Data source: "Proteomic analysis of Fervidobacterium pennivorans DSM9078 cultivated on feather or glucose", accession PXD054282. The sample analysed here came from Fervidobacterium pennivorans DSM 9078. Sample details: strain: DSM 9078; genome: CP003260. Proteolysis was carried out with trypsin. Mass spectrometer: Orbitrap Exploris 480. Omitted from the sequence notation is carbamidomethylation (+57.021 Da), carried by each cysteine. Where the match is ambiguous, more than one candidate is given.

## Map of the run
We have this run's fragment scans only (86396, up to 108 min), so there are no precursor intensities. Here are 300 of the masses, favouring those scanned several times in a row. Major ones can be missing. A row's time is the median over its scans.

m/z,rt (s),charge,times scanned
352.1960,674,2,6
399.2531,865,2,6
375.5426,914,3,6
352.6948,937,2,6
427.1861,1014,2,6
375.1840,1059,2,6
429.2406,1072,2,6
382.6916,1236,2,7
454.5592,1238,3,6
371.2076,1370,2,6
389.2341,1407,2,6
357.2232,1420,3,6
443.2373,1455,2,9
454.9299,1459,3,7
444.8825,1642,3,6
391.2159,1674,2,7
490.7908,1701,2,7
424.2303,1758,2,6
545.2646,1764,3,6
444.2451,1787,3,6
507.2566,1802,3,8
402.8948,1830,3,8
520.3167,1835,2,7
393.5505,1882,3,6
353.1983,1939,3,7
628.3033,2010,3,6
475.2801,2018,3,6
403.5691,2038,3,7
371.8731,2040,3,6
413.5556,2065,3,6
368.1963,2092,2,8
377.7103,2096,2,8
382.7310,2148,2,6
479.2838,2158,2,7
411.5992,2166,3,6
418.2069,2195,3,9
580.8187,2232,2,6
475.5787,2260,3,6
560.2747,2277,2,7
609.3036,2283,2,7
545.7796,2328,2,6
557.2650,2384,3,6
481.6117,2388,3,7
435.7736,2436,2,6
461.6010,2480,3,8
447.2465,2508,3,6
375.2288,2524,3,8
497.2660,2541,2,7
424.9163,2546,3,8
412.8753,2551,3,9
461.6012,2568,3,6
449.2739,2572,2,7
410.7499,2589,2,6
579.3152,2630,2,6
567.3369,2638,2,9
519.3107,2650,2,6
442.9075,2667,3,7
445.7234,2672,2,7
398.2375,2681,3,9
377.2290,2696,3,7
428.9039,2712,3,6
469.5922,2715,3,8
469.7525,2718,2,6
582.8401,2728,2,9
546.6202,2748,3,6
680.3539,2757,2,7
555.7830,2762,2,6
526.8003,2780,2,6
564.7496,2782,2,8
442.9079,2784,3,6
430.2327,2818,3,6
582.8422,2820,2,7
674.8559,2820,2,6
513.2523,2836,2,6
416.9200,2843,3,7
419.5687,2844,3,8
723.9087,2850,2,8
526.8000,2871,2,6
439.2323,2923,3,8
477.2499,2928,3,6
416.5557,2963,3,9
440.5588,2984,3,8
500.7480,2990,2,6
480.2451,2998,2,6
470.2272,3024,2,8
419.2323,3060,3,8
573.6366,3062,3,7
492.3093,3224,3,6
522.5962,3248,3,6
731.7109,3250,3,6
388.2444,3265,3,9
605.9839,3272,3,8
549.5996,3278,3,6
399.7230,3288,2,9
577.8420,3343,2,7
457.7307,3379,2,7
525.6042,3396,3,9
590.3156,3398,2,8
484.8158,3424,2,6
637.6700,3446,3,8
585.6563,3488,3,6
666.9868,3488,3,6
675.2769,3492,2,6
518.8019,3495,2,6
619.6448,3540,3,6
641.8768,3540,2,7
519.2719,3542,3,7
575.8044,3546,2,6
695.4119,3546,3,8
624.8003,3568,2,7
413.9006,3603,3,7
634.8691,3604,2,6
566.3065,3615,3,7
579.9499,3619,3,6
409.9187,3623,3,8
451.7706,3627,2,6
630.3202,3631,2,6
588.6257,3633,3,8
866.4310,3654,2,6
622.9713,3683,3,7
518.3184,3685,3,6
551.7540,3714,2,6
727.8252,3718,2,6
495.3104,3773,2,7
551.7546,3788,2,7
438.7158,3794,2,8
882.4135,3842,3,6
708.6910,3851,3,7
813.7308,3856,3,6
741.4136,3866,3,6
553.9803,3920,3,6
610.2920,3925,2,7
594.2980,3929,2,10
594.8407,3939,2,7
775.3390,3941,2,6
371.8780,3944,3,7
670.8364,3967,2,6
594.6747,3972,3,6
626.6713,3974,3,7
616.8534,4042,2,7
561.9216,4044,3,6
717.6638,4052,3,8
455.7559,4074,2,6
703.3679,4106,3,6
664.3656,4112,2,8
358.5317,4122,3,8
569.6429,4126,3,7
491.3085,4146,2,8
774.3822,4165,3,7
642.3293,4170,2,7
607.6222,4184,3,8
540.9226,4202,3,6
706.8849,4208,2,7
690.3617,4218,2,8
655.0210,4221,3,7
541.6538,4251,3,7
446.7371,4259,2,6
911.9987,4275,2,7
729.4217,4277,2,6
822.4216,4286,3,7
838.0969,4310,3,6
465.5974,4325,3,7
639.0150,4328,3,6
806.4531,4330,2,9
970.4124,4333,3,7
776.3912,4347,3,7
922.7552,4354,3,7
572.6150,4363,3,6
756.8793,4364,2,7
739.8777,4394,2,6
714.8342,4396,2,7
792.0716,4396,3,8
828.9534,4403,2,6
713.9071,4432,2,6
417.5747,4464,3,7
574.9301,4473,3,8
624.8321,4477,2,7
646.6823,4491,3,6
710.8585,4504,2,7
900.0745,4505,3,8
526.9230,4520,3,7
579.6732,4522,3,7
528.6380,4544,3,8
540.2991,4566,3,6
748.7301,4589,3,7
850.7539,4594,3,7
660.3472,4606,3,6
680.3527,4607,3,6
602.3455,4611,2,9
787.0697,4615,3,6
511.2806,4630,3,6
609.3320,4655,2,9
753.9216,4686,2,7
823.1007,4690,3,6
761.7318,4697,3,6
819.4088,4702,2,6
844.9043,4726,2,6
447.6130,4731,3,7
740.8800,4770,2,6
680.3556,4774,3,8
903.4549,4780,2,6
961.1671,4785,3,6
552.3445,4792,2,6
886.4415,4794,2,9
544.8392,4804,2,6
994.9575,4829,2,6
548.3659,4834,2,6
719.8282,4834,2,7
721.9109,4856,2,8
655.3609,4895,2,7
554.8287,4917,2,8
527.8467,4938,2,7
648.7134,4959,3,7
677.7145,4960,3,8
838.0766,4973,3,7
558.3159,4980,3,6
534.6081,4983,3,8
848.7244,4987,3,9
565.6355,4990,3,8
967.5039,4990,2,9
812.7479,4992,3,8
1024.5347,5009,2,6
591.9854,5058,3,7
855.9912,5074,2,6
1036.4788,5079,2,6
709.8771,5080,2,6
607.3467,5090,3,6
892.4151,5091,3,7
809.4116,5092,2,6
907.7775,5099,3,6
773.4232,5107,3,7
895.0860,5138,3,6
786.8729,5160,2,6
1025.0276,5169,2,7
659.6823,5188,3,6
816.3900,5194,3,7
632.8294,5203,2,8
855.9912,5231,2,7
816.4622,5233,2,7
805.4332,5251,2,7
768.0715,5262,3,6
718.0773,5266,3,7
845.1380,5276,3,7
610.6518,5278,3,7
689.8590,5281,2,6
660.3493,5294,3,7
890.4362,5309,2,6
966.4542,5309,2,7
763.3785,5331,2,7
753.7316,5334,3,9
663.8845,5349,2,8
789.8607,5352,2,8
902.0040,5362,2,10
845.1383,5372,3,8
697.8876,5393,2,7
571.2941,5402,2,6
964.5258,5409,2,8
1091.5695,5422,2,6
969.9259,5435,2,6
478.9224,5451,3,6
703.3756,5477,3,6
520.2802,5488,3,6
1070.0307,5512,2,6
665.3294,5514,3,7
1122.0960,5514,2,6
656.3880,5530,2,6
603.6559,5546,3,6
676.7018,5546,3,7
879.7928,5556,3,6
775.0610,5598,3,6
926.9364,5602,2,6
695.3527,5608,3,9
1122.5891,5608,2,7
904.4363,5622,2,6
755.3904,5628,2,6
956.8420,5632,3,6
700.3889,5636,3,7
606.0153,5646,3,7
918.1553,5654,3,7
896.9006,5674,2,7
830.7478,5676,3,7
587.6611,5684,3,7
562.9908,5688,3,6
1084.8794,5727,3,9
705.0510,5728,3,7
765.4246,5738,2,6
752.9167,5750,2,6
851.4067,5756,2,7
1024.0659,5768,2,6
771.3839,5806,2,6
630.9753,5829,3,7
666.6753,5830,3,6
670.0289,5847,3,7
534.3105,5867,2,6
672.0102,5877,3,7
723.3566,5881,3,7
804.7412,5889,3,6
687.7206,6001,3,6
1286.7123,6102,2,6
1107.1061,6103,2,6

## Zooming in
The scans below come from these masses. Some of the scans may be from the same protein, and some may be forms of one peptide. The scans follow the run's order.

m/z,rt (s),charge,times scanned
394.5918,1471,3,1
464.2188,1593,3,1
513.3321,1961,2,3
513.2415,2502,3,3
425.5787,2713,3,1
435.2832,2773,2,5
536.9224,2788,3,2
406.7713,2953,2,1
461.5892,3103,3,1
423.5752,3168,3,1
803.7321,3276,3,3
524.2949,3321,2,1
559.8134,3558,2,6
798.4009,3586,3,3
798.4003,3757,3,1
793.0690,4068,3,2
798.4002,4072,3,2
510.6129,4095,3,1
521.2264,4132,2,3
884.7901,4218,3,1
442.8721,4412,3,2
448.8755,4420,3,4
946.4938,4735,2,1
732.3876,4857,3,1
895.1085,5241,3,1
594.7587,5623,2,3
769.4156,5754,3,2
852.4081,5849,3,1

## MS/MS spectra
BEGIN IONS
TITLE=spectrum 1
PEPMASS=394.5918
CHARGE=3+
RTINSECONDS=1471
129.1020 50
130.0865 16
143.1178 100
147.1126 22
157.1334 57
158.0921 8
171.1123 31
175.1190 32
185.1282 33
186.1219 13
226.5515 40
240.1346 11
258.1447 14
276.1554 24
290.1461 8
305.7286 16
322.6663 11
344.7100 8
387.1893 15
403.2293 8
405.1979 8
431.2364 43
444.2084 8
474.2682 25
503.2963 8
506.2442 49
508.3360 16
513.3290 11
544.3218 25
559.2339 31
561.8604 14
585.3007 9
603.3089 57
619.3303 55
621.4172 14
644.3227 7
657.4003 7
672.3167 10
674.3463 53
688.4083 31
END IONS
Likeliest peptide: RRVIILGAAGR
Estimated confidence: 0.99
Peak annotations: y1 +R = 175.1190, y5 = 431.2364, y6 +L = 544.3218, y7 +I = 657.4003, y10²⁺ +RVI = 513.3290, y1-NH3 = 158.0921, b4-NH3 = 508.3360, b5-NH3 = 621.4172

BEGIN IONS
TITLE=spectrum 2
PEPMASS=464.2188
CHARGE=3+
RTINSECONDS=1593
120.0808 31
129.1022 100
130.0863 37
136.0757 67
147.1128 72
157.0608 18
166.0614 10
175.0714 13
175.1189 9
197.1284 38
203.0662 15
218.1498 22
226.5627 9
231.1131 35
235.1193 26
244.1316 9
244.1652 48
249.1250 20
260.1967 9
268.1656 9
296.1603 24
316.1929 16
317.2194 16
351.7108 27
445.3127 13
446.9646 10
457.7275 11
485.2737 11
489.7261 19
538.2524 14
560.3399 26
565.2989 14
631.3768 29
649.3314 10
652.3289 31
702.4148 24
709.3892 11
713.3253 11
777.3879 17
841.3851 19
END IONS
Likeliest peptide: SDLPHQYVM[+15.9949]ER
Estimated confidence: 0.90
Peak annotations: y1 +R = 175.1189, y5 = 713.3253, y7²⁺ +HQ = 489.7261, y8²⁺ +P = 538.2524, b2 +SD = 203.0662, b7 = 841.3851, y5-CH4SO = 649.3314, y6-CH4SO = 777.3879, y7-CH4SO²⁺ = 457.7275, a2 = 175.0714, immonium Y = 136.0757

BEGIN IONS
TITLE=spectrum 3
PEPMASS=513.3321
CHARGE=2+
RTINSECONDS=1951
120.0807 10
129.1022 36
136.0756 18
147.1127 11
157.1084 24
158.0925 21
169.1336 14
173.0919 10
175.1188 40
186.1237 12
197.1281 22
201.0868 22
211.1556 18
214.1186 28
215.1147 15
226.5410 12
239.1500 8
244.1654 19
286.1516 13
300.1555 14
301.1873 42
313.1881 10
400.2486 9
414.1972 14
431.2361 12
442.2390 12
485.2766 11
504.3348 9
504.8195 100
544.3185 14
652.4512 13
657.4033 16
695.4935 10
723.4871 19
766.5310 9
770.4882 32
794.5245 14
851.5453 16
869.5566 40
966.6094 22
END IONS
Against scan 1, this peptide measures about 156.10 Da lighter. Recurring here: scan 1's y1, y5, y6 and y7.
Likeliest peptide: RVIILGAAGR
Estimated confidence: 0.99
Peak annotations: y1 +R = 175.1188, y5 = 431.2361, y6 +L = 544.3185, y7 +I = 657.4033, y8 +I = 770.4882, y9 +V = 869.5566, b6 = 652.4512, b7 +A = 723.4871, b8 +A = 794.5245, b9 +G = 851.5453, y1-H2O = 157.1084, y1-NH3 = 158.0925, y2-NH3 = 215.1147, y3-NH3 = 286.1516, b2-NH3 = 239.1500, a7 = 695.4935, a8 = 766.5310, p-NH3²⁺ = 504.8195, int LGAA = 313.1881

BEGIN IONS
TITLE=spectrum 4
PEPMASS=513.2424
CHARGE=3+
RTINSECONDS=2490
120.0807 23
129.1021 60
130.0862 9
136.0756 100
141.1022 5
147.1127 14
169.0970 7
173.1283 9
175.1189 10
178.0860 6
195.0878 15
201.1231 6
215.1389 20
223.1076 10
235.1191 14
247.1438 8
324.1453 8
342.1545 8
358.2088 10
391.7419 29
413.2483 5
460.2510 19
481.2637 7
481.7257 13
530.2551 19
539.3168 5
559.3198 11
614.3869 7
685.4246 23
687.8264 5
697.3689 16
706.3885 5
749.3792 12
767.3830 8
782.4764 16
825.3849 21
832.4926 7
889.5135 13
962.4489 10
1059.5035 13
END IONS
Likeliest peptide: YSDLPHQYVMER
Estimated confidence: 0.80
Peak annotations: y1 +R = 175.1189, y6 = 825.3849, y7 +H = 962.4489, y7²⁺ = 481.7257, y8 +P = 1059.5035, y8²⁺ = 530.2551, y11²⁺ +SDL = 687.8264, a2 = 223.1076, immonium Y = 136.0756

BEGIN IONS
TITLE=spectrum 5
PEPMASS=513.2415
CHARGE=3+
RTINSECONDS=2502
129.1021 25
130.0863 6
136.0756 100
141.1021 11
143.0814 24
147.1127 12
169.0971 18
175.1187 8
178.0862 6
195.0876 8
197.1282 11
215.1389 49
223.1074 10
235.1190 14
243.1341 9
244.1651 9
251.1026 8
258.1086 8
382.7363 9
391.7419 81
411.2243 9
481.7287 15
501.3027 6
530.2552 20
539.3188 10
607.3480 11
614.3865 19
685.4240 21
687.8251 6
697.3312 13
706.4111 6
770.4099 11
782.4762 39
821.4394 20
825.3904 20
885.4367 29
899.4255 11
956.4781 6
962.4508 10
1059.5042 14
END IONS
Likeliest peptide: YSDLPHQYVMER
Estimated confidence: 0.99
Peak annotations: y1 +R = 175.1187, y5 = 697.3312, y6 +Q = 825.3904, y7 +H = 962.4508, y7²⁺ = 481.7287, y8 +P = 1059.5042, y8²⁺ = 530.2552, y11²⁺ +SDL = 687.8251, b2 +YS = 251.1026, a2 = 223.1074, immonium Y = 136.0756

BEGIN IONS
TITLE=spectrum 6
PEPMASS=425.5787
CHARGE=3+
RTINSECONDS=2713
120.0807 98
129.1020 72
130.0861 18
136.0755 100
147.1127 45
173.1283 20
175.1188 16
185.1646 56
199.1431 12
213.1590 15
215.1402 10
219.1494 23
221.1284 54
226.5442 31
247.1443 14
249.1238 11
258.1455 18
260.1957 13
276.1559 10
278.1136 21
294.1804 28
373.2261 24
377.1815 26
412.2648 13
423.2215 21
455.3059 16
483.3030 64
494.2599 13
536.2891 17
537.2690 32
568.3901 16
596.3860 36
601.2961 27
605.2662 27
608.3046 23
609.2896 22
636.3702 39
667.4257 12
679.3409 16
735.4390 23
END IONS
Likeliest peptide: RAAIALAAGADFK
Estimated confidence: 0.99
Peak annotations: y1 +K = 147.1127, y2 +F = 294.1804, y5 +GAD = 537.2690, y6 +A = 608.3046, y7 +A = 679.3409, b4 = 412.2648, b5 +A = 483.3030, b6 +L = 596.3860, b7 +A = 667.4257, y1-H2O = 129.1020, y1-NH3 = 130.0861, a5 = 455.3059, a6 = 568.3901, immonium F = 120.0807

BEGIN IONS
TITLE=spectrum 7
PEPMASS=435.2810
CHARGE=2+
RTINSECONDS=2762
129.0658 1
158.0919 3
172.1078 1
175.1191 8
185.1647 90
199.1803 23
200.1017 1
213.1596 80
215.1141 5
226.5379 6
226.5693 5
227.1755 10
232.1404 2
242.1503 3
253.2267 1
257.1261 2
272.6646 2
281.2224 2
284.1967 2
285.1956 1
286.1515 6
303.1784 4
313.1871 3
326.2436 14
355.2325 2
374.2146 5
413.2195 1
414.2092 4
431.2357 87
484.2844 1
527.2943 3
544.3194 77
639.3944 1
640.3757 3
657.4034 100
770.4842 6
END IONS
Relative to scan 3, this peptide measures about 156.10 Da lighter. Recurring here: scan 3's y1, y5, y6, y7 and y8.
Likeliest peptide: VIILGAAGR
Estimated confidence: 0.99
Peak annotations: y1 +R = 175.1191, y2 +G = 232.1404, y3 +A = 303.1784, y4 +A = 374.2146, y5 +G = 431.2357, y6 +L = 544.3194, y6²⁺ = 272.6646, y7 +I = 657.4034, y8 +I = 770.4842, b2 +VI = 213.1596, b3 +I = 326.2436, y1-NH3 = 158.0919, y2-NH3 = 215.1141, y3-NH3 = 286.1515, y5-NH3 = 414.2092, y6-NH3 = 527.2943, y7-NH3 = 640.3757, a2 = 185.1647, int GA = 129.0658, int II-CO = 199.1803, int GAA = 200.1017, int II = 227.1755, int LGA = 242.1503, int GAAG = 257.1261, int ILG = 284.1967, int LGAA = 313.1871, int ILGA = 355.2325

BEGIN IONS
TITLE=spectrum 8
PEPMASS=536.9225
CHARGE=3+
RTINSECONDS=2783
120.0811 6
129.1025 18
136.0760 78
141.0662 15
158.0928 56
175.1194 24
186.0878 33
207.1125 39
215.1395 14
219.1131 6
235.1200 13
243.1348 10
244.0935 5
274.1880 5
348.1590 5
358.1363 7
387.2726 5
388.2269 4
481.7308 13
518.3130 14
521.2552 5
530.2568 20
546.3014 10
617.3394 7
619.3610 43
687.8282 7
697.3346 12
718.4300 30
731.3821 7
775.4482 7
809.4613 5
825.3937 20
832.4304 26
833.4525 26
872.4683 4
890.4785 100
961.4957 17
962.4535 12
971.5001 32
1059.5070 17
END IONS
Against scan 5, this peptide measures about 71.04 Da heavier. Recurring here: scan 5's y1, y5, y6, y7, y7²⁺, y8, y8²⁺ and y11²⁺.
Likeliest peptide: AYSDLPHQYVMER
Estimated confidence: 0.99
Peak annotations: y1 +R = 175.1194, y5 = 697.3346, y6 +Q = 825.3937, y7 +H = 962.4535, y7²⁺ = 481.7308, y8 +P = 1059.5070, y8²⁺ = 530.2568, y11²⁺ +SDL = 687.8282, y1-NH3 = 158.0928, y8-H2O²⁺ = 521.2552, a2 = 207.1125, immonium Y = 136.0760

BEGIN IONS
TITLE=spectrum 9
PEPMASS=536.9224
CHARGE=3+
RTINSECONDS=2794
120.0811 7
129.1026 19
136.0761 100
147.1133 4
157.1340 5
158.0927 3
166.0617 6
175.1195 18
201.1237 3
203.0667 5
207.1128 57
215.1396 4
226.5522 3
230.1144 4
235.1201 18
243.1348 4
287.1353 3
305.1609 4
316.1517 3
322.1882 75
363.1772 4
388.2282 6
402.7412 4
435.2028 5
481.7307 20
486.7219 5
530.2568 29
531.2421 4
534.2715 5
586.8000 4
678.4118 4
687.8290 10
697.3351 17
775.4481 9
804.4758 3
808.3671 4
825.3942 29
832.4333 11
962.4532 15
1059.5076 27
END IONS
Same precursor as scan 8 and at about the same time. Recurring here: scan 8's y1, y5, y6, y7, y7²⁺, y8, y8²⁺ and y11²⁺.
Likeliest peptide: AYSDLPHQYVMER
Estimated confidence: 0.99
Peak annotations: y1 +R = 175.1195, y3 +ME = 435.2028, y4 +V = 534.2715, y5 +Y = 697.3351, y6 +Q = 825.3942, y7 +H = 962.4532, y7²⁺ = 481.7307, y8 +P = 1059.5076, y8²⁺ = 530.2568, y9²⁺ +L = 586.8000, y11²⁺ +SD = 687.8290, y1-NH3 = 158.0927, y2-NH3 = 287.1353, y6-NH3 = 808.3671, a2 = 207.1128, p-NH3³⁺ = 531.2421, int SD = 203.0667, int PH = 235.1201, int SDL = 316.1517, int PHQ = 363.1772, immonium Y = 136.0761

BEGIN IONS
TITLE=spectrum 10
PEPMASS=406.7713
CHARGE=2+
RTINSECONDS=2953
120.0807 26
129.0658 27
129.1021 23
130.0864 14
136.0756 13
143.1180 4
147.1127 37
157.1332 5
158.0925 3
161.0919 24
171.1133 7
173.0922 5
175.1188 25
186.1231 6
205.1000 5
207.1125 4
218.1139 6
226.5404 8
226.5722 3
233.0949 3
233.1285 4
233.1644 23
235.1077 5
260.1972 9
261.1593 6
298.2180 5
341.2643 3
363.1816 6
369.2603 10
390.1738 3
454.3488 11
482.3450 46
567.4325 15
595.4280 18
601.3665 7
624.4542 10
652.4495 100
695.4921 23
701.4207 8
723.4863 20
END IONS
Relative to scan 3, this peptide measures about 213.12 Da lighter. The peaks in common include scan 3's b6 and b7. Moved by the same mass: scan 3's y5 to 218.1139 (y3 here).
Likeliest peptide: RVIILGAA
Estimated confidence: 0.98
Peak annotations: y2 +AA = 161.0919, y3 +G = 218.1139, b3 +RVI = 369.2603, b4 +I = 482.3450, b5 +L = 595.4280, b5²⁺ = 298.2180, b6 +G = 652.4495, b7 +A = 723.4863, b4-NH3²⁺ = 233.1644, a3 = 341.2643, a4 = 454.3488, a5 = 567.4325, a6 = 624.4542, a7 = 695.4921, int GA = 129.0658, int LG-CO = 143.1180, int LG = 171.1133

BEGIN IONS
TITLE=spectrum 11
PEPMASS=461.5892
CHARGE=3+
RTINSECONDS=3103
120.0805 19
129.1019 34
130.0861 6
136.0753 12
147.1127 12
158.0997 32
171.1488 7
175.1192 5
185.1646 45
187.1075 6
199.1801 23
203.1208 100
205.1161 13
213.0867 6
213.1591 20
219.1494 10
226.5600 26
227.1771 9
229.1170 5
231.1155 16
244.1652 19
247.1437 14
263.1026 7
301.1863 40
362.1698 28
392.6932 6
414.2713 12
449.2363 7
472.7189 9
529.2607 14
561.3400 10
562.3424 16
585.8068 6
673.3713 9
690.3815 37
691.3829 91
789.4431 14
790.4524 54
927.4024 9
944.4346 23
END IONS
Against scan 7, this peptide measures about 513.20 Da heavier. Shared peaks include scan 7's b2. Moved by the same mass, divided by the ion's charge: scan 7's y5 to 944.4346 (y9 here), y6²⁺ to 529.2607 (y10²⁺ here).
Likeliest peptide: VIILGAAGRDFHN
Estimated confidence: 0.70
Peak annotations: y9 = 944.4346, y9²⁺ = 472.7189, y10²⁺ +L = 529.2607, y11²⁺ +I = 585.8068, b2 +VI = 213.1591, y9-NH3 = 927.4024, a2 = 185.1646, immonium F = 120.0805

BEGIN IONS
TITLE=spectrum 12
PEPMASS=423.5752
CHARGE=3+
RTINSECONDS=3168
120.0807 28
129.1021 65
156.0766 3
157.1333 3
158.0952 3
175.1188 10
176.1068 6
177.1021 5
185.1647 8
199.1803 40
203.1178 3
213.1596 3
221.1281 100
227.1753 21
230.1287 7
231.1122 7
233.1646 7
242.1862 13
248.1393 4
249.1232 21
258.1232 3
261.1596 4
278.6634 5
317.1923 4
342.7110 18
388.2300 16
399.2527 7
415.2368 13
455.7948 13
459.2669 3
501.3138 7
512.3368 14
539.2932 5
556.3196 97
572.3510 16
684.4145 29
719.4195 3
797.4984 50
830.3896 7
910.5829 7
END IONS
Likeliest peptide: no reliable match

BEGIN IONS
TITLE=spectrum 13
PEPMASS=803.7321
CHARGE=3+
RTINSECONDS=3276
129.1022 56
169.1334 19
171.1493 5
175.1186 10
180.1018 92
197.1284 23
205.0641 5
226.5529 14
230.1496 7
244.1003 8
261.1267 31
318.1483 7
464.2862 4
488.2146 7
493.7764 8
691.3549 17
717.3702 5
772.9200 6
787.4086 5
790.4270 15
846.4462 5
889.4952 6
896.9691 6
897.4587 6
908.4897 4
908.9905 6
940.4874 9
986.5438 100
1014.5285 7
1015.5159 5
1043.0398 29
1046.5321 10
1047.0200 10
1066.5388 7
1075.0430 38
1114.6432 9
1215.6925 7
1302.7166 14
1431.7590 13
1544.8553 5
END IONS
Likeliest peptide: LM[+15.9949]GPDSTM[+15.9949]IESTKPVVSVCAVR
Estimated confidence: 0.99
Peak annotations: y1 +R = 175.1186, y6 = 691.3549, y7 +V = 790.4270, y8 +V = 889.4952, y9 +P = 986.5438, y9²⁺ = 493.7764, y10 +K = 1114.6432, y11 +T = 1215.6925, y12 +S = 1302.7166, y13 +E = 1431.7590, y14 +I = 1544.8553, y14²⁺ = 772.9200, y15²⁺ +M[+15.9949] = 846.4462, y16²⁺ +T = 896.9691, y17²⁺ +S = 940.4874, y19²⁺ +PD = 1046.5321, y20²⁺ +G = 1075.0430, b2 +LM[+15.9949] = 261.1267, b3 +G = 318.1483, y17-CH4SO²⁺ = 908.4897, y19-CH4SO²⁺ = 1014.5285, y20-CH4SO²⁺ = 1043.0398, y20-NH3²⁺ = 1066.5388, b2-CH4SO = 197.1284, int M[+15.9949]G = 205.0641, int TK = 230.1496, y17-CH4SO²⁺ M+1 = 908.9905

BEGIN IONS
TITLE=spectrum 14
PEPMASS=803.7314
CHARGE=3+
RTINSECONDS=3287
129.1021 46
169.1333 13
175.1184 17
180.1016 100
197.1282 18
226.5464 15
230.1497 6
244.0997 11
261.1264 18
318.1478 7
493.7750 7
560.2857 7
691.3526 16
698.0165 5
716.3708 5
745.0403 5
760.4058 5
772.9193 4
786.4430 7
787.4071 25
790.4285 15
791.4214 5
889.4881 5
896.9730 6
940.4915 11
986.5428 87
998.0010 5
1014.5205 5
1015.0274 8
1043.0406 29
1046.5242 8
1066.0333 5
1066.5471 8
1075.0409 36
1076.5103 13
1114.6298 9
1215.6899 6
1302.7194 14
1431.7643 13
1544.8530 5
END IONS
The same precursor as scan 13 and at about the same time. Shared peaks include that scan's y12, y13, y14, y14²⁺, y16²⁺, y17²⁺, y19²⁺ and y20²⁺.
Likeliest peptide: LM[+15.9949]GPDSTM[+15.9949]IESTKPVVSVCAVR
Estimated confidence: 0.99
Peak annotations: y1 +R = 175.1184, y6 = 691.3526, y7 +V = 790.4285, y8 +V = 889.4881, y9 +P = 986.5428, y9²⁺ = 493.7750, y10 +K = 1114.6298, y11 +T = 1215.6899, y12 +S = 1302.7194, y13 +E = 1431.7643, y13²⁺ = 716.3708, y14 +I = 1544.8530, y14²⁺ = 772.9193, y16²⁺ +TM[+15.9949] = 896.9730, y17²⁺ +S = 940.4915, y18²⁺ +D = 998.0010, y19²⁺ +P = 1046.5242, y19³⁺ = 698.0165, y20²⁺ +G = 1075.0409, b2 +LM[+15.9949] = 261.1264, b3 +G = 318.1478, y19-CH4SO²⁺ = 1014.5205, y20-CH4SO²⁺ = 1043.0406, y20-H2O²⁺ = 1066.0333, b2-CH4SO = 197.1282, int TK = 230.1497, y19-CH4SO²⁺ M+1 = 1015.0274

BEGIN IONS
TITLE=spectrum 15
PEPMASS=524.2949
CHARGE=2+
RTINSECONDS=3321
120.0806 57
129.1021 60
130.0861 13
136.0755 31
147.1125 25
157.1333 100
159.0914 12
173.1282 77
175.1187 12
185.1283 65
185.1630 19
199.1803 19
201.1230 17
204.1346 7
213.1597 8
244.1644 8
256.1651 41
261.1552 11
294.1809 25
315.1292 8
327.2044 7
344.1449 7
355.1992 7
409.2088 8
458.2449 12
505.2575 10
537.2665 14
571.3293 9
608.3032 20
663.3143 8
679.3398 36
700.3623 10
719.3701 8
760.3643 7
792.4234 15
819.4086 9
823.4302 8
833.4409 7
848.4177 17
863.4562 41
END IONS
Relative to scan 6, the neutral mass is about 227.14 Da lighter. The peaks in common include scan 6's y1, y2, y5, y6 and y7. Moved by the same mass: scan 6's b4 to 185.1283 (b2 here), b5 to 256.1651 (b3 here).
Likeliest peptide: AIALAAGADFK
Estimated confidence: 0.99
Peak annotations: y1 +K = 147.1125, y2 +F = 294.1809, y3 +D = 409.2088, y5 +GA = 537.2665, y6 +A = 608.3032, y7 +A = 679.3398, y8 +L = 792.4234, y9 +A = 863.4562, b2 +AI = 185.1283, b3 +A = 256.1651, y1-H2O = 129.1021, y1-NH3 = 130.0861, a2 = 157.1333, int AGAD = 315.1292, int ALAA = 327.2044, immonium F = 120.0806

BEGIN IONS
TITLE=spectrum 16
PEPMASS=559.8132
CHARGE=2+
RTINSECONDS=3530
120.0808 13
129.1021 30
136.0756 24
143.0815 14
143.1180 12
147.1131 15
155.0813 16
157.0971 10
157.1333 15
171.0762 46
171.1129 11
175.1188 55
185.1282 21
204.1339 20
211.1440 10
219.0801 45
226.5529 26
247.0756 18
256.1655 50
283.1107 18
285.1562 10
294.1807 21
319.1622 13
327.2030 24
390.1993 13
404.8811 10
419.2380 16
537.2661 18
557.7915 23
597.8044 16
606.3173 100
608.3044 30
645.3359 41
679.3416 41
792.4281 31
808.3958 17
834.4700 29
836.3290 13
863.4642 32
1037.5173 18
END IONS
Compared with scan 15, this peptide measures about 71.04 Da heavier. Recurring here: scan 15's y1, y2, y5, y6, y7, y8 and y9. Moved by the same mass: that scan's b2 to 256.1655 (b3 here), b3 to 327.2030 (b4 here).
Likeliest peptide: AAIALAAGADFK
Estimated confidence: 0.99
Peak annotations: y1 +K = 147.1131, y2 +F = 294.1807, y5 +GAD = 537.2661, y6 +A = 608.3044, y7 +A = 679.3416, y8 +L = 792.4281, y9 +A = 863.4642, b2 +AA = 143.0815, b3 +I = 256.1655, b4 +A = 327.2030, y1-H2O = 129.1021, immonium F = 120.0808

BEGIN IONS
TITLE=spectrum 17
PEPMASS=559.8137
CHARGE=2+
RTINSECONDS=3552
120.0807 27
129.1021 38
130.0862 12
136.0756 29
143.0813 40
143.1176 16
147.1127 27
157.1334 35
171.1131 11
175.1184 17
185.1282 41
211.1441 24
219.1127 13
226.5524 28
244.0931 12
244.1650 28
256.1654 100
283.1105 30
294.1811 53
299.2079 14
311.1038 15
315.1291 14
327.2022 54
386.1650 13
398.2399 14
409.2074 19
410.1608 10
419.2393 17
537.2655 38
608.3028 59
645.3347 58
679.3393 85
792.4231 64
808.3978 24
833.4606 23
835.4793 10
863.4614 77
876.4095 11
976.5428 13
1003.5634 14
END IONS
Same precursor as scan 16 and at about the same time. Recurring here: scan 16's b4, y1, y2, y5, y6, y7, y8 and y9.
Likeliest peptide: AAIALAAGADFK
Estimated confidence: 0.99
Peak annotations: y1 +K = 147.1127, y2 +F = 294.1811, y3 +D = 409.2074, y5 +GA = 537.2655, y6 +A = 608.3028, y7 +A = 679.3393, y8 +L = 792.4231, y9 +A = 863.4614, y10 +I = 976.5428, b2 +AA = 143.0813, b3 +I = 256.1654, b4 +A = 327.2022, y1-H2O = 129.1021, y1-NH3 = 130.0862, a4 = 299.2079, int AI-CO = 157.1334, int AI = 185.1282, int GAD = 244.0931, int AGAD = 315.1291, immonium F = 120.0807

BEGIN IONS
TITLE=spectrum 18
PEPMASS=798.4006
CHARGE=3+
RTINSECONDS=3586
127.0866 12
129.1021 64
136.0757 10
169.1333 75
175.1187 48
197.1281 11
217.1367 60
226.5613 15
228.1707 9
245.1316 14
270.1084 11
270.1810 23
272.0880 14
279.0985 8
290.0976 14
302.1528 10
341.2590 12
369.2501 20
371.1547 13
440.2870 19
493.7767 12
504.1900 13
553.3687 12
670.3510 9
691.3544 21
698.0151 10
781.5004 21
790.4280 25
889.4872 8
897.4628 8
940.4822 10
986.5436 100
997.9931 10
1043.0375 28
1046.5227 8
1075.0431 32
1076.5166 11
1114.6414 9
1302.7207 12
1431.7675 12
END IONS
Compared with scan 14, this peptide measures about 15.99 Da lighter. Shared peaks include scan 14's y10, y12, y13, y17²⁺, y18²⁺, y19²⁺, y19³⁺ and y20²⁺. Moved by the same mass: that scan's b2 to 245.1316, b3 to 302.1528.
Likeliest peptide: LMGPDSTM[+15.9949]IESTKPVVSVCAVR
Estimated confidence: 0.99
Peak annotations: y1 +R = 175.1187, y6 = 691.3544, y7 +V = 790.4280, y8 +V = 889.4872, y9 +P = 986.5436, y9²⁺ = 493.7767, y10 +K = 1114.6414, y12 +ST = 1302.7207, y13 +E = 1431.7675, y17²⁺ = 940.4822, y18²⁺ +D = 997.9931, y19²⁺ +P = 1046.5227, y19³⁺ = 698.0151, y20²⁺ +G = 1075.0431, b2 +LM = 245.1316, b3 +G = 302.1528, y20-CH4SO²⁺ = 1043.0375, a2 = 217.1367, int PV-CO = 169.1333, int PV = 197.1281, int GPD = 270.1084

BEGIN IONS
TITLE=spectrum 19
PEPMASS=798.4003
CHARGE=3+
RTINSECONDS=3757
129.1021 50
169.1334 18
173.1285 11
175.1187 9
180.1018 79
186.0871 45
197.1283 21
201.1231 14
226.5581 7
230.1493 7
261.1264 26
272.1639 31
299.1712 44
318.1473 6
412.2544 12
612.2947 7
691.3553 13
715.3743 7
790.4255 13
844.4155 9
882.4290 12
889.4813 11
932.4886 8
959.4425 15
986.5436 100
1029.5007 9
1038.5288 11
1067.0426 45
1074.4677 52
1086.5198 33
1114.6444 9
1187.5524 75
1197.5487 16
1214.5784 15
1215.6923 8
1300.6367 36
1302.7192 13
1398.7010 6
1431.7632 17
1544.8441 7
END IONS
The same precursor as scan 18, but 3 min later. A modification may sit on another residue here, which would move the fragments between the two sites. The peaks in common include that scan's y1, y6, y7, y8, y9, y10, y12 and y13.
Likeliest peptide: LM[+15.9949]GPDSTMIESTKPVVSVCAVR
Estimated confidence: 0.99
Peak annotations: y1 +R = 175.1187, y6 = 691.3553, y7 +V = 790.4255, y8 +V = 889.4813, y9 +P = 986.5436, y10 +K = 1114.6444, y11 +T = 1215.6923, y12 +S = 1302.7192, y13 +E = 1431.7632, y14 +I = 1544.8441, y17²⁺ +STM = 932.4886, y19²⁺ +PD = 1038.5288, y20²⁺ +G = 1067.0426, b2 +LM[+15.9949] = 261.1264, b3 +G = 318.1473, b2-CH4SO = 197.1283

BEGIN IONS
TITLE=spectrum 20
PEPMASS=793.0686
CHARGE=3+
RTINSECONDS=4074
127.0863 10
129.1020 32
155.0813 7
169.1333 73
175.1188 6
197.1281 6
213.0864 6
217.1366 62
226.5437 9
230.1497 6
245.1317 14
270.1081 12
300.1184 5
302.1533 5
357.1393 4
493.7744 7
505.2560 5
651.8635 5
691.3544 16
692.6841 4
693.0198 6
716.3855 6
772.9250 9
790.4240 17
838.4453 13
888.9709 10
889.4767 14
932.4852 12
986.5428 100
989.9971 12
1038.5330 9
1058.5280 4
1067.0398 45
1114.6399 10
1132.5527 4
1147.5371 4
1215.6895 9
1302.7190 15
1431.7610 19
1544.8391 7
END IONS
Compared with scan 19, the neutral mass is about 16.00 Da lighter. Shared peaks include that scan's y10, y11, y12, y13, y14, y17²⁺, y19²⁺ and y20²⁺. Shifted by that mass: that scan's b2 to 245.1317, b3 to 302.1533.
Likeliest peptide: LMGPDSTMIESTKPVVSVCAVR
Estimated confidence: 0.99
Peak annotations: y1 +R = 175.1188, y4 +CAV = 505.2560, y6 +SV = 691.3544, y7 +V = 790.4240, y9 +PV = 986.5428, y9²⁺ = 493.7744, y10 +K = 1114.6399, y11 +T = 1215.6895, y12 +S = 1302.7190, y12²⁺ = 651.8635, y13 +E = 1431.7610, y13²⁺ = 716.3855, y14 +I = 1544.8391, y14²⁺ = 772.9250, y15²⁺ +M = 838.4453, y16²⁺ +T = 888.9709, y17²⁺ +S = 932.4852, y18²⁺ +D = 989.9971, y19²⁺ +P = 1038.5330, y19³⁺ = 692.6841, y20²⁺ +G = 1067.0398, y21²⁺ +M = 1132.5527, b2 +LM = 245.1317, b3 +G = 302.1533, y20-NH3²⁺ = 1058.5280, a2 = 217.1366, int GP-CO = 127.0863, int GP = 155.0813, int PV-CO = 169.1333, int PV = 197.1281, int PD = 213.0864, int TK = 230.1497, int GPD = 270.1081, int PDS = 300.1184, int GPDS = 357.1393, y19³⁺ M+1 = 693.0198, y16²⁺ M+1 = 889.4767

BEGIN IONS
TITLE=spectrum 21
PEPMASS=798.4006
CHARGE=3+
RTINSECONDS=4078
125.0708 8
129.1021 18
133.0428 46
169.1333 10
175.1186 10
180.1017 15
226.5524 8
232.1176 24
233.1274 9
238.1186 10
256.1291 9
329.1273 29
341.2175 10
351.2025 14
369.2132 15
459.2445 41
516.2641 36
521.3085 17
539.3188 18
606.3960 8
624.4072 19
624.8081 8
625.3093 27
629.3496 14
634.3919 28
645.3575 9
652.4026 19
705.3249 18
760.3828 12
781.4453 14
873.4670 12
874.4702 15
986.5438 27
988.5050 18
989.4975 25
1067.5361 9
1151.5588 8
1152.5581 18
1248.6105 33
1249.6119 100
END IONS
Likeliest peptide: LMGPDSTM[+15.9949]IESTKPVVSVCAVR
Estimated confidence: 0.40
Other contenders: LM[+15.9949]GPDSTMIESTKPVVSVCAVR (prob. 0.20)
Too few site-determining ions to place the modification firmly.
Peak annotations under the best match: y1 +R = 175.1186, y9 = 986.5438, y18-NH3²⁺ = 989.4975, immonium C(cam) = 133.0428

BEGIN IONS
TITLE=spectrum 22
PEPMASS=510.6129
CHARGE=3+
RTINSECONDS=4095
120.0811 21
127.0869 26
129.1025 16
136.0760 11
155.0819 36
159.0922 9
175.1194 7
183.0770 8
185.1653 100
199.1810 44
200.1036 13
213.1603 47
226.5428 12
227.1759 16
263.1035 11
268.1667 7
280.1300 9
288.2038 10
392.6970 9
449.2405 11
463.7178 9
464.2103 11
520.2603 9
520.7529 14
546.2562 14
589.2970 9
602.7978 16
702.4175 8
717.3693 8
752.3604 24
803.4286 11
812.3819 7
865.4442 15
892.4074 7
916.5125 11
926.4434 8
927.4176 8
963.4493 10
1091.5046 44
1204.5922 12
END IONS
Relative to scan 7, this peptide measures about 660.27 Da heavier. Shared peaks include scan 7's b2. Moved by the same mass, divided by the ion's charge: that scan's y2 to 892.4074 (y7 here), y3 to 963.4493 (y8 here), y5 to 1091.5046 (y10 here), y6 to 1204.5922 (y11 here), y6²⁺ to 602.7978 (y11²⁺ here).
Likeliest peptide: VIILGAAGRDFHNF
Estimated confidence: 0.90
Peak annotations: y2 +NF = 280.1300, y7 = 892.4074, y8 +A = 963.4493, y10 +GA = 1091.5046, y10²⁺ = 546.2562, y11 +L = 1204.5922, y11²⁺ = 602.7978, b2 +VI = 213.1603, y2-NH3 = 263.1035, a2 = 185.1653, int II-CO = 199.1810, int GAA = 200.1036, int II = 227.1759, immonium F = 120.0811

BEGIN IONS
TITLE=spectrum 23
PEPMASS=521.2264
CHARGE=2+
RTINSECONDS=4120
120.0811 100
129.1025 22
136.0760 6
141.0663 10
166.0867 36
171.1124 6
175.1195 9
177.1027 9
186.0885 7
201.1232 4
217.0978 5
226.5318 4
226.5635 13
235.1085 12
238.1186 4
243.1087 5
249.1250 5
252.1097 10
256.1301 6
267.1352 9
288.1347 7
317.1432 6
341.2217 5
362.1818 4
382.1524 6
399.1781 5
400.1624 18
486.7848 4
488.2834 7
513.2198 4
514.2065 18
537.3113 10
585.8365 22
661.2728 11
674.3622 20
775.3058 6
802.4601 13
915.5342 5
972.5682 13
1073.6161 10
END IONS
Likeliest peptide: DFHNFNTF
Estimated confidence: 0.99
Peak annotations: y1 +F = 166.0867, y2 +T = 267.1352, b3 +DFH = 400.1624, b4 +N = 514.2065, b5 +F = 661.2728, y2-H2O = 249.1250, b3-H2O = 382.1524, a2 = 235.1085, int HN = 252.1097, int FHN = 399.1781, int HNFN = 513.2198, immonium F = 120.0811

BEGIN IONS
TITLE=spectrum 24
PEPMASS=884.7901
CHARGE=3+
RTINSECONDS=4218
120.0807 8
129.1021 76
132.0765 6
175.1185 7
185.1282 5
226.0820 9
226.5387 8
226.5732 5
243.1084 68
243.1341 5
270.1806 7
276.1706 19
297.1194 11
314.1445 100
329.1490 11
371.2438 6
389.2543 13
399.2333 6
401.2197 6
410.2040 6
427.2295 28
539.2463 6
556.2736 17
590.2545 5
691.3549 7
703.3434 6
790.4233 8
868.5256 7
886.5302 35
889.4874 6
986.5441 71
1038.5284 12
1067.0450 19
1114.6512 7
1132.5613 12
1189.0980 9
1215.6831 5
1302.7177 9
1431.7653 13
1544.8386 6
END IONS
Compared with scan 20, this peptide measures about 275.16 Da heavier. The peaks in common include scan 20's y10, y11, y12, y13, y14, y19²⁺, y20²⁺ and y21²⁺.
Likeliest peptide: FKLMGPDSTMIESTKPVVSVCAVR
Estimated confidence: 0.99
Peak annotations: y1 +R = 175.1185, y6 = 691.3549, y7 +V = 790.4233, y8 +V = 889.4874, y9 +P = 986.5441, y10 +K = 1114.6512, y11 +T = 1215.6831, y12 +S = 1302.7177, y13 +E = 1431.7653, y14 +I = 1544.8386, y19²⁺ = 1038.5284, y20²⁺ +G = 1067.0450, y21²⁺ +M = 1132.5613, y22²⁺ +L = 1189.0980, b2 +FK = 276.1706, b3 +L = 389.2543, b3-H2O = 371.2438, immonium F = 120.0807

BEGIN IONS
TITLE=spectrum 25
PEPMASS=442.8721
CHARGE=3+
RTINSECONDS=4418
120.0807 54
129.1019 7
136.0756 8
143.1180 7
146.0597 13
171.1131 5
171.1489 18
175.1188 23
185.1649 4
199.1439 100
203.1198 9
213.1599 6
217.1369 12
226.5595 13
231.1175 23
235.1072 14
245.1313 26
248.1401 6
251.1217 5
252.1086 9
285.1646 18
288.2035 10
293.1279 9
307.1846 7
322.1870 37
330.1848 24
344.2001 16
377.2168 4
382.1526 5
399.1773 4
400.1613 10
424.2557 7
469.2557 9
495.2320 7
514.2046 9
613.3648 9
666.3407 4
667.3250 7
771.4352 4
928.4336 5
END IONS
Likeliest peptide: DFHNFNT[-18.0106]FFR
Estimated confidence: 0.85
Peak annotations: y1 +R = 175.1188, y2 +F = 322.1870, y3 +F = 469.2557, y5 +NT[-18.0106] = 666.3407, b3 +DFH = 400.1613, b4 +N = 514.2046, b3-H2O = 382.1526, a2 = 235.1072, int FHN = 399.1773, immonium F = 120.0807

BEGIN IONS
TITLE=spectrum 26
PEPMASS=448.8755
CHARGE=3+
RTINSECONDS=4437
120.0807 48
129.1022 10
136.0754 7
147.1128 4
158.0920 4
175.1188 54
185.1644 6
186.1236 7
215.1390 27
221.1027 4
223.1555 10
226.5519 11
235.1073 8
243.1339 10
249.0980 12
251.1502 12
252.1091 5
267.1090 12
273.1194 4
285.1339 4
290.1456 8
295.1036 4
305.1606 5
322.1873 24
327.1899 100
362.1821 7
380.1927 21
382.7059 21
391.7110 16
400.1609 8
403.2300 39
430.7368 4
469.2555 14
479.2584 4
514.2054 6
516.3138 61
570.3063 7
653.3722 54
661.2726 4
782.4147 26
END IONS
Compared with scan 25, this peptide measures about 18.01 Da heavier. The peaks in common include that scan's b3, b4, y1, y2 and y3.
Likeliest peptide: DFHNFNTFFR
Estimated confidence: 0.99
Peak annotations: y1 +R = 175.1188, y2 +F = 322.1873, y3 +F = 469.2555, y4 +T = 570.3063, b3 +DFH = 400.1609, b4 +N = 514.2054, b5 +F = 661.2726, y1-NH3 = 158.0920, y2-NH3 = 305.1606, a2 = 235.1073, immonium F = 120.0807
Looks chimeric with: LHEIVER/2 at m/z 448.25, with b2 = 251.1502, b3 = 380.1927, y3 = 403.2300, y4 = 516.3138, y6 = 782.4147

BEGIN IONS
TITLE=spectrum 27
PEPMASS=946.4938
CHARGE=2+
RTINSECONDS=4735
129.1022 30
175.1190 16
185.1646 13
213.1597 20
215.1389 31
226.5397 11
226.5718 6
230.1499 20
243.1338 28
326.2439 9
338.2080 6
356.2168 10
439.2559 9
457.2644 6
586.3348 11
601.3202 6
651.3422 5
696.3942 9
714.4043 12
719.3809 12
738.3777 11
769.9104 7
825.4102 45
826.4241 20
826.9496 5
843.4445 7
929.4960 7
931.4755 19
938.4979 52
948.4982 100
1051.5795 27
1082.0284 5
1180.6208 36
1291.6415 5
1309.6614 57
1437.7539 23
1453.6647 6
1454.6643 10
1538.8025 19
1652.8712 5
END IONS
Relative to scan 7, the neutral mass is about 1022.43 Da heavier. The peaks in common include scan 7's b2 and b3. Shifted by that mass: that scan's y5 to 1453.6647 (y13 here).
Likeliest peptide: VIILGAAGRDFHNFNTF
Estimated confidence: 0.50
Peak annotations: y13 = 1453.6647, b2 +VI = 213.1597, b3 +I = 326.2439, a2 = 185.1646, y13 M+1 = 1454.6643

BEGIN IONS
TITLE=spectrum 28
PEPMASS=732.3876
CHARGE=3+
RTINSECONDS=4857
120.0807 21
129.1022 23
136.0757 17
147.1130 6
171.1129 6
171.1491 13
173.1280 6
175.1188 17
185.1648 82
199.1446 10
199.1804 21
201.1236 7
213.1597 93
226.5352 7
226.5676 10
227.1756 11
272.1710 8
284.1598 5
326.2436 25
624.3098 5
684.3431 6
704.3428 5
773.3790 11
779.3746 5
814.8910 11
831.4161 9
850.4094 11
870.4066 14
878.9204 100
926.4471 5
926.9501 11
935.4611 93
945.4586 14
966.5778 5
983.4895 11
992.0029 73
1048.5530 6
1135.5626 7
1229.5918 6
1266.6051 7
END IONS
Against scan 22, this peptide measures about 665.32 Da heavier. Recurring here: that scan's b2. Moved by the same mass, divided by the ion's charge: scan 22's y2 to 945.4586 (y7 here), y10²⁺ to 878.9204 (y15²⁺ here), y11²⁺ to 935.4611 (y16²⁺ here).
Likeliest peptide: VIILGAAGRDFHNFNTFFR
Estimated confidence: 0.99
Peak annotations: y1 +R = 175.1188, y5 = 684.3431, y6 +F = 831.4161, y7 +N = 945.4586, y9 +FH = 1229.5918, y12²⁺ +GRD = 779.3746, y13²⁺ +A = 814.8910, y14²⁺ +A = 850.4094, y15²⁺ +G = 878.9204, y16²⁺ +L = 935.4611, y17²⁺ +I = 992.0029, y18²⁺ +I = 1048.5530, b2 +VI = 213.1597, b3 +I = 326.2436, b10 = 966.5778, y15-NH3²⁺ = 870.4066, y16-H2O²⁺ = 926.4471, y16-NH3²⁺ = 926.9501, y17-NH3²⁺ = 983.4895, a2 = 185.1648, int LG = 171.1129, int II-CO = 199.1804, int II = 227.1756, immonium F = 120.0807

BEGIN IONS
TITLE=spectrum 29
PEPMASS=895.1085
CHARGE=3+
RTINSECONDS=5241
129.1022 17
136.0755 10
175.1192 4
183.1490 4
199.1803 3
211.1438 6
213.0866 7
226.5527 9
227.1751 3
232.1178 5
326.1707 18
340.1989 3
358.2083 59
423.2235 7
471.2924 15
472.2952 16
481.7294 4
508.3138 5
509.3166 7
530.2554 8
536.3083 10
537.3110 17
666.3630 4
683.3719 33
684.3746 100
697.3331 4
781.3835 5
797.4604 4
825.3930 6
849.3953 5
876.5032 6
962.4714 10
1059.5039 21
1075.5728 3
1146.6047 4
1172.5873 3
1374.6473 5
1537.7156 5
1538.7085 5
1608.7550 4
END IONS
Against scan 8, the neutral mass is about 1074.56 Da heavier. The peaks in common include that scan's y1, y5, y6, y7²⁺, y8 and y8²⁺.
Likeliest peptide: KYDVDEVILAYSDLPHQYVMER
Estimated confidence: 0.99
Peak annotations: y1 +R = 175.1192, y5 = 697.3331, y6 +Q = 825.3930, y7²⁺ +H = 481.7294, y8 +P = 1059.5039, y8²⁺ = 530.2554, y9 +L = 1172.5873, y11 +SD = 1374.6473, y12 +Y = 1537.7156, y13 +A = 1608.7550, b7 = 849.3953, b9 +IL = 1075.5728, b10 +A = 1146.6047, int DLP = 326.1707, immonium Y = 136.0755, y12 M+1 = 1538.7085

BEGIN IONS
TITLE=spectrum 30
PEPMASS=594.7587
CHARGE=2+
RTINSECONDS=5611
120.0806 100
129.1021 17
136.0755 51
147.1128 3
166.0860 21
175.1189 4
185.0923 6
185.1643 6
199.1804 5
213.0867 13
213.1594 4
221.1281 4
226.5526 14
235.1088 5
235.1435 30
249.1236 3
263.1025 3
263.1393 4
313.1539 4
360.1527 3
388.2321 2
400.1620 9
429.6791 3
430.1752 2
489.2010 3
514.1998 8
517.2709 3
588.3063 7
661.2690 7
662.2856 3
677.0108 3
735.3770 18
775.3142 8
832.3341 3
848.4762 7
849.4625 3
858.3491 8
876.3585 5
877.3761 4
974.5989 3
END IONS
Compared with scan 23, this peptide measures about 147.06 Da heavier. Shared peaks include that scan's b3, b4, b5 and y1.
Likeliest peptide: DFHNFNTFF
Estimated confidence: 0.99
Peak annotations: y1 +F = 166.0860, y2 +F = 313.1539, b2 +DF = 263.1025, b3 +H = 400.1620, b4 +N = 514.1998, b5 +F = 661.2690, b6 +N = 775.3142, b7 +T = 876.3585, b7-H2O = 858.3491, b7-H2O²⁺ = 429.6791, b7-NH3²⁺ = 430.1752, a2 = 235.1088, int TF-CO = 221.1281, int TF = 249.1236, immonium F = 120.0806

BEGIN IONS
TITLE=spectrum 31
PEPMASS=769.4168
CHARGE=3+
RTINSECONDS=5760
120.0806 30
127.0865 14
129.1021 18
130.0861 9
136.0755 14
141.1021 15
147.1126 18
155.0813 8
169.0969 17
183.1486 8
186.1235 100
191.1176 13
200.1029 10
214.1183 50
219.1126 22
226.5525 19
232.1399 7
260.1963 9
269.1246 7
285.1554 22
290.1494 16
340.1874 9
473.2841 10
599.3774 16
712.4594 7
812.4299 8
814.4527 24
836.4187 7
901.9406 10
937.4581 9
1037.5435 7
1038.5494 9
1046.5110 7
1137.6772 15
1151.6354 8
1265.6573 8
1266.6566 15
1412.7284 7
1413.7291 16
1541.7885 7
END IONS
Likeliest peptide: GPLYPNGIPIEDEAQLPELIK
Estimated confidence: 0.90
Peak annotations: y1 +K = 147.1126, y2 +I = 260.1963, y5 +PEL = 599.3774, y6 +L = 712.4594, b2 +GP = 155.0813, b8 = 812.4299, y1-H2O = 129.1021, y1-NH3 = 130.0861, a2 = 127.0865, immonium Y = 136.0755

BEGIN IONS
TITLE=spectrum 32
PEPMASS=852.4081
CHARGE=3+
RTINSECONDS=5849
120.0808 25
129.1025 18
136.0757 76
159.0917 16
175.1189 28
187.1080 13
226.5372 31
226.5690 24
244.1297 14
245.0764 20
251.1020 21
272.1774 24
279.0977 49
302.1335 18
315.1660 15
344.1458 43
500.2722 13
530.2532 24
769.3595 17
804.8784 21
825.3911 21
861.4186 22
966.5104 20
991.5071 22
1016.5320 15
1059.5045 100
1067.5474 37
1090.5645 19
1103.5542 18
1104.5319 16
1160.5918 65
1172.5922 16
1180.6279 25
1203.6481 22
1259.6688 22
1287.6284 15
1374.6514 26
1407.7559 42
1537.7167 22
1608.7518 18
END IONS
Relative to scan 29, this peptide measures about 128.10 Da lighter. Shared peaks include that scan's y1, y6, y8, y8²⁺, y9, y11, y12 and y13.
Likeliest peptide: YDVDEVILAYSDLPHQYVMER
Estimated confidence: 0.99
Peak annotations: y1 +R = 175.1189, y6 = 825.3911, y8 +PH = 1059.5045, y8²⁺ = 530.2532, y9 +L = 1172.5922, y10 +D = 1287.6284, y11 +S = 1374.6514, y12 +Y = 1537.7167, y12²⁺ = 769.3595, y13 +A = 1608.7518, y13²⁺ = 804.8784, y14²⁺ +L = 861.4186, b2 +YD = 279.0977, a2 = 251.1020, int DE = 245.0764, int VDE = 344.1458, immonium Y = 136.0757
Looks chimeric with: SVGAMVGSGGIVAITDDR/2 at m/z 852.93, with b2 = 187.1080, b3 = 244.1297, b4 = 315.1660, y10 = 1016.5320, y12 = 1160.5918

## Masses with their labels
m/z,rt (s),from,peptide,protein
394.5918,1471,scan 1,RRVIILGAAGR,GTPase (H9UC52)
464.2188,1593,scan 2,SDLPHQYVM[+15.9949]ER,GTPase (H9UC52)
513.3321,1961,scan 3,RVIILGAAGR,GTPase (H9UC52)
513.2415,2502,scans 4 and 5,YSDLPHQYVMER,GTPase (H9UC52)
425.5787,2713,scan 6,RAAIALAAGADFK,GTPase (H9UC52)
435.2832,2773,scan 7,VIILGAAGR,GTPase (H9UC52)
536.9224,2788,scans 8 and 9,AYSDLPHQYVMER,GTPase (H9UC52)
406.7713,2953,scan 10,RVIILGAA,GTPase (H9UC52)
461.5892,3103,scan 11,VIILGAAGRDFHN (uncertain),"GTPase (H9UC52), if the peptide is right"
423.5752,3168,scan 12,unknown,-
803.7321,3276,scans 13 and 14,LM[+15.9949]GPDSTM[+15.9949]IESTKPVVSVCAVR,GTPase (H9UC52)
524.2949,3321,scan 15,AIALAAGADFK,GTPase (H9UC52)
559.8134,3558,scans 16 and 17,AAIALAAGADFK,GTPase (H9UC52)
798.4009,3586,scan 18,LMGPDSTM[+15.9949]IESTKPVVSVCAVR,GTPase (H9UC52)
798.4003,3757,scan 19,LM[+15.9949]GPDSTMIESTKPVVSVCAVR,GTPase (H9UC52)
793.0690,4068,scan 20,LMGPDSTMIESTKPVVSVCAVR,GTPase (H9UC52)
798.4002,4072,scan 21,LMGPDSTM[+15.9949]IESTKPVVSVCAVR (only a guess),"GTPase (H9UC52), if the peptide is right"
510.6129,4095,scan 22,VIILGAAGRDFHNF,GTPase (H9UC52)
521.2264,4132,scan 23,DFHNFNTF,GTPase (H9UC52)
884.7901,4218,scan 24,FKLMGPDSTMIESTKPVVSVCAVR,GTPase (H9UC52)
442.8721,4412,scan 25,DFHNFNT[-18.0106]FFR,GTPase (H9UC52)
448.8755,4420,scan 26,DFHNFNTFFR,GTPase (H9UC52)
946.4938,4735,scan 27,VIILGAAGRDFHNFNTF (uncertain),"GTPase (H9UC52), if the peptide is right"
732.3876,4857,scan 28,VIILGAAGRDFHNFNTFFR,GTPase (H9UC52)
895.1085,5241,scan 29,KYDVDEVILAYSDLPHQYVMER,GTPase (H9UC52)
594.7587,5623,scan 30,DFHNFNTFF,GTPase (H9UC52)
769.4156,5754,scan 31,GPLYPNGIPIEDEAQLPELIK,GTPase (H9UC52)
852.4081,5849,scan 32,YDVDEVILAYSDLPHQYVMER,GTPase (H9UC52)

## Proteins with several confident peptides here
- Scans 1, 2, 3, 5, 6, 7, 8, 9, 10, 13, 14, 15, 16, 17, 18, 19, 20, 22, 23, 24, 25, 26, 28, 29, 30, 31 and 32: 20 peptides of GTPase (Ferpe_0985, H9UC52). These scans cover residues 6-26 and 55-131 of its 447 residues. Scans 4, 11, 21 and 27 may belong here too.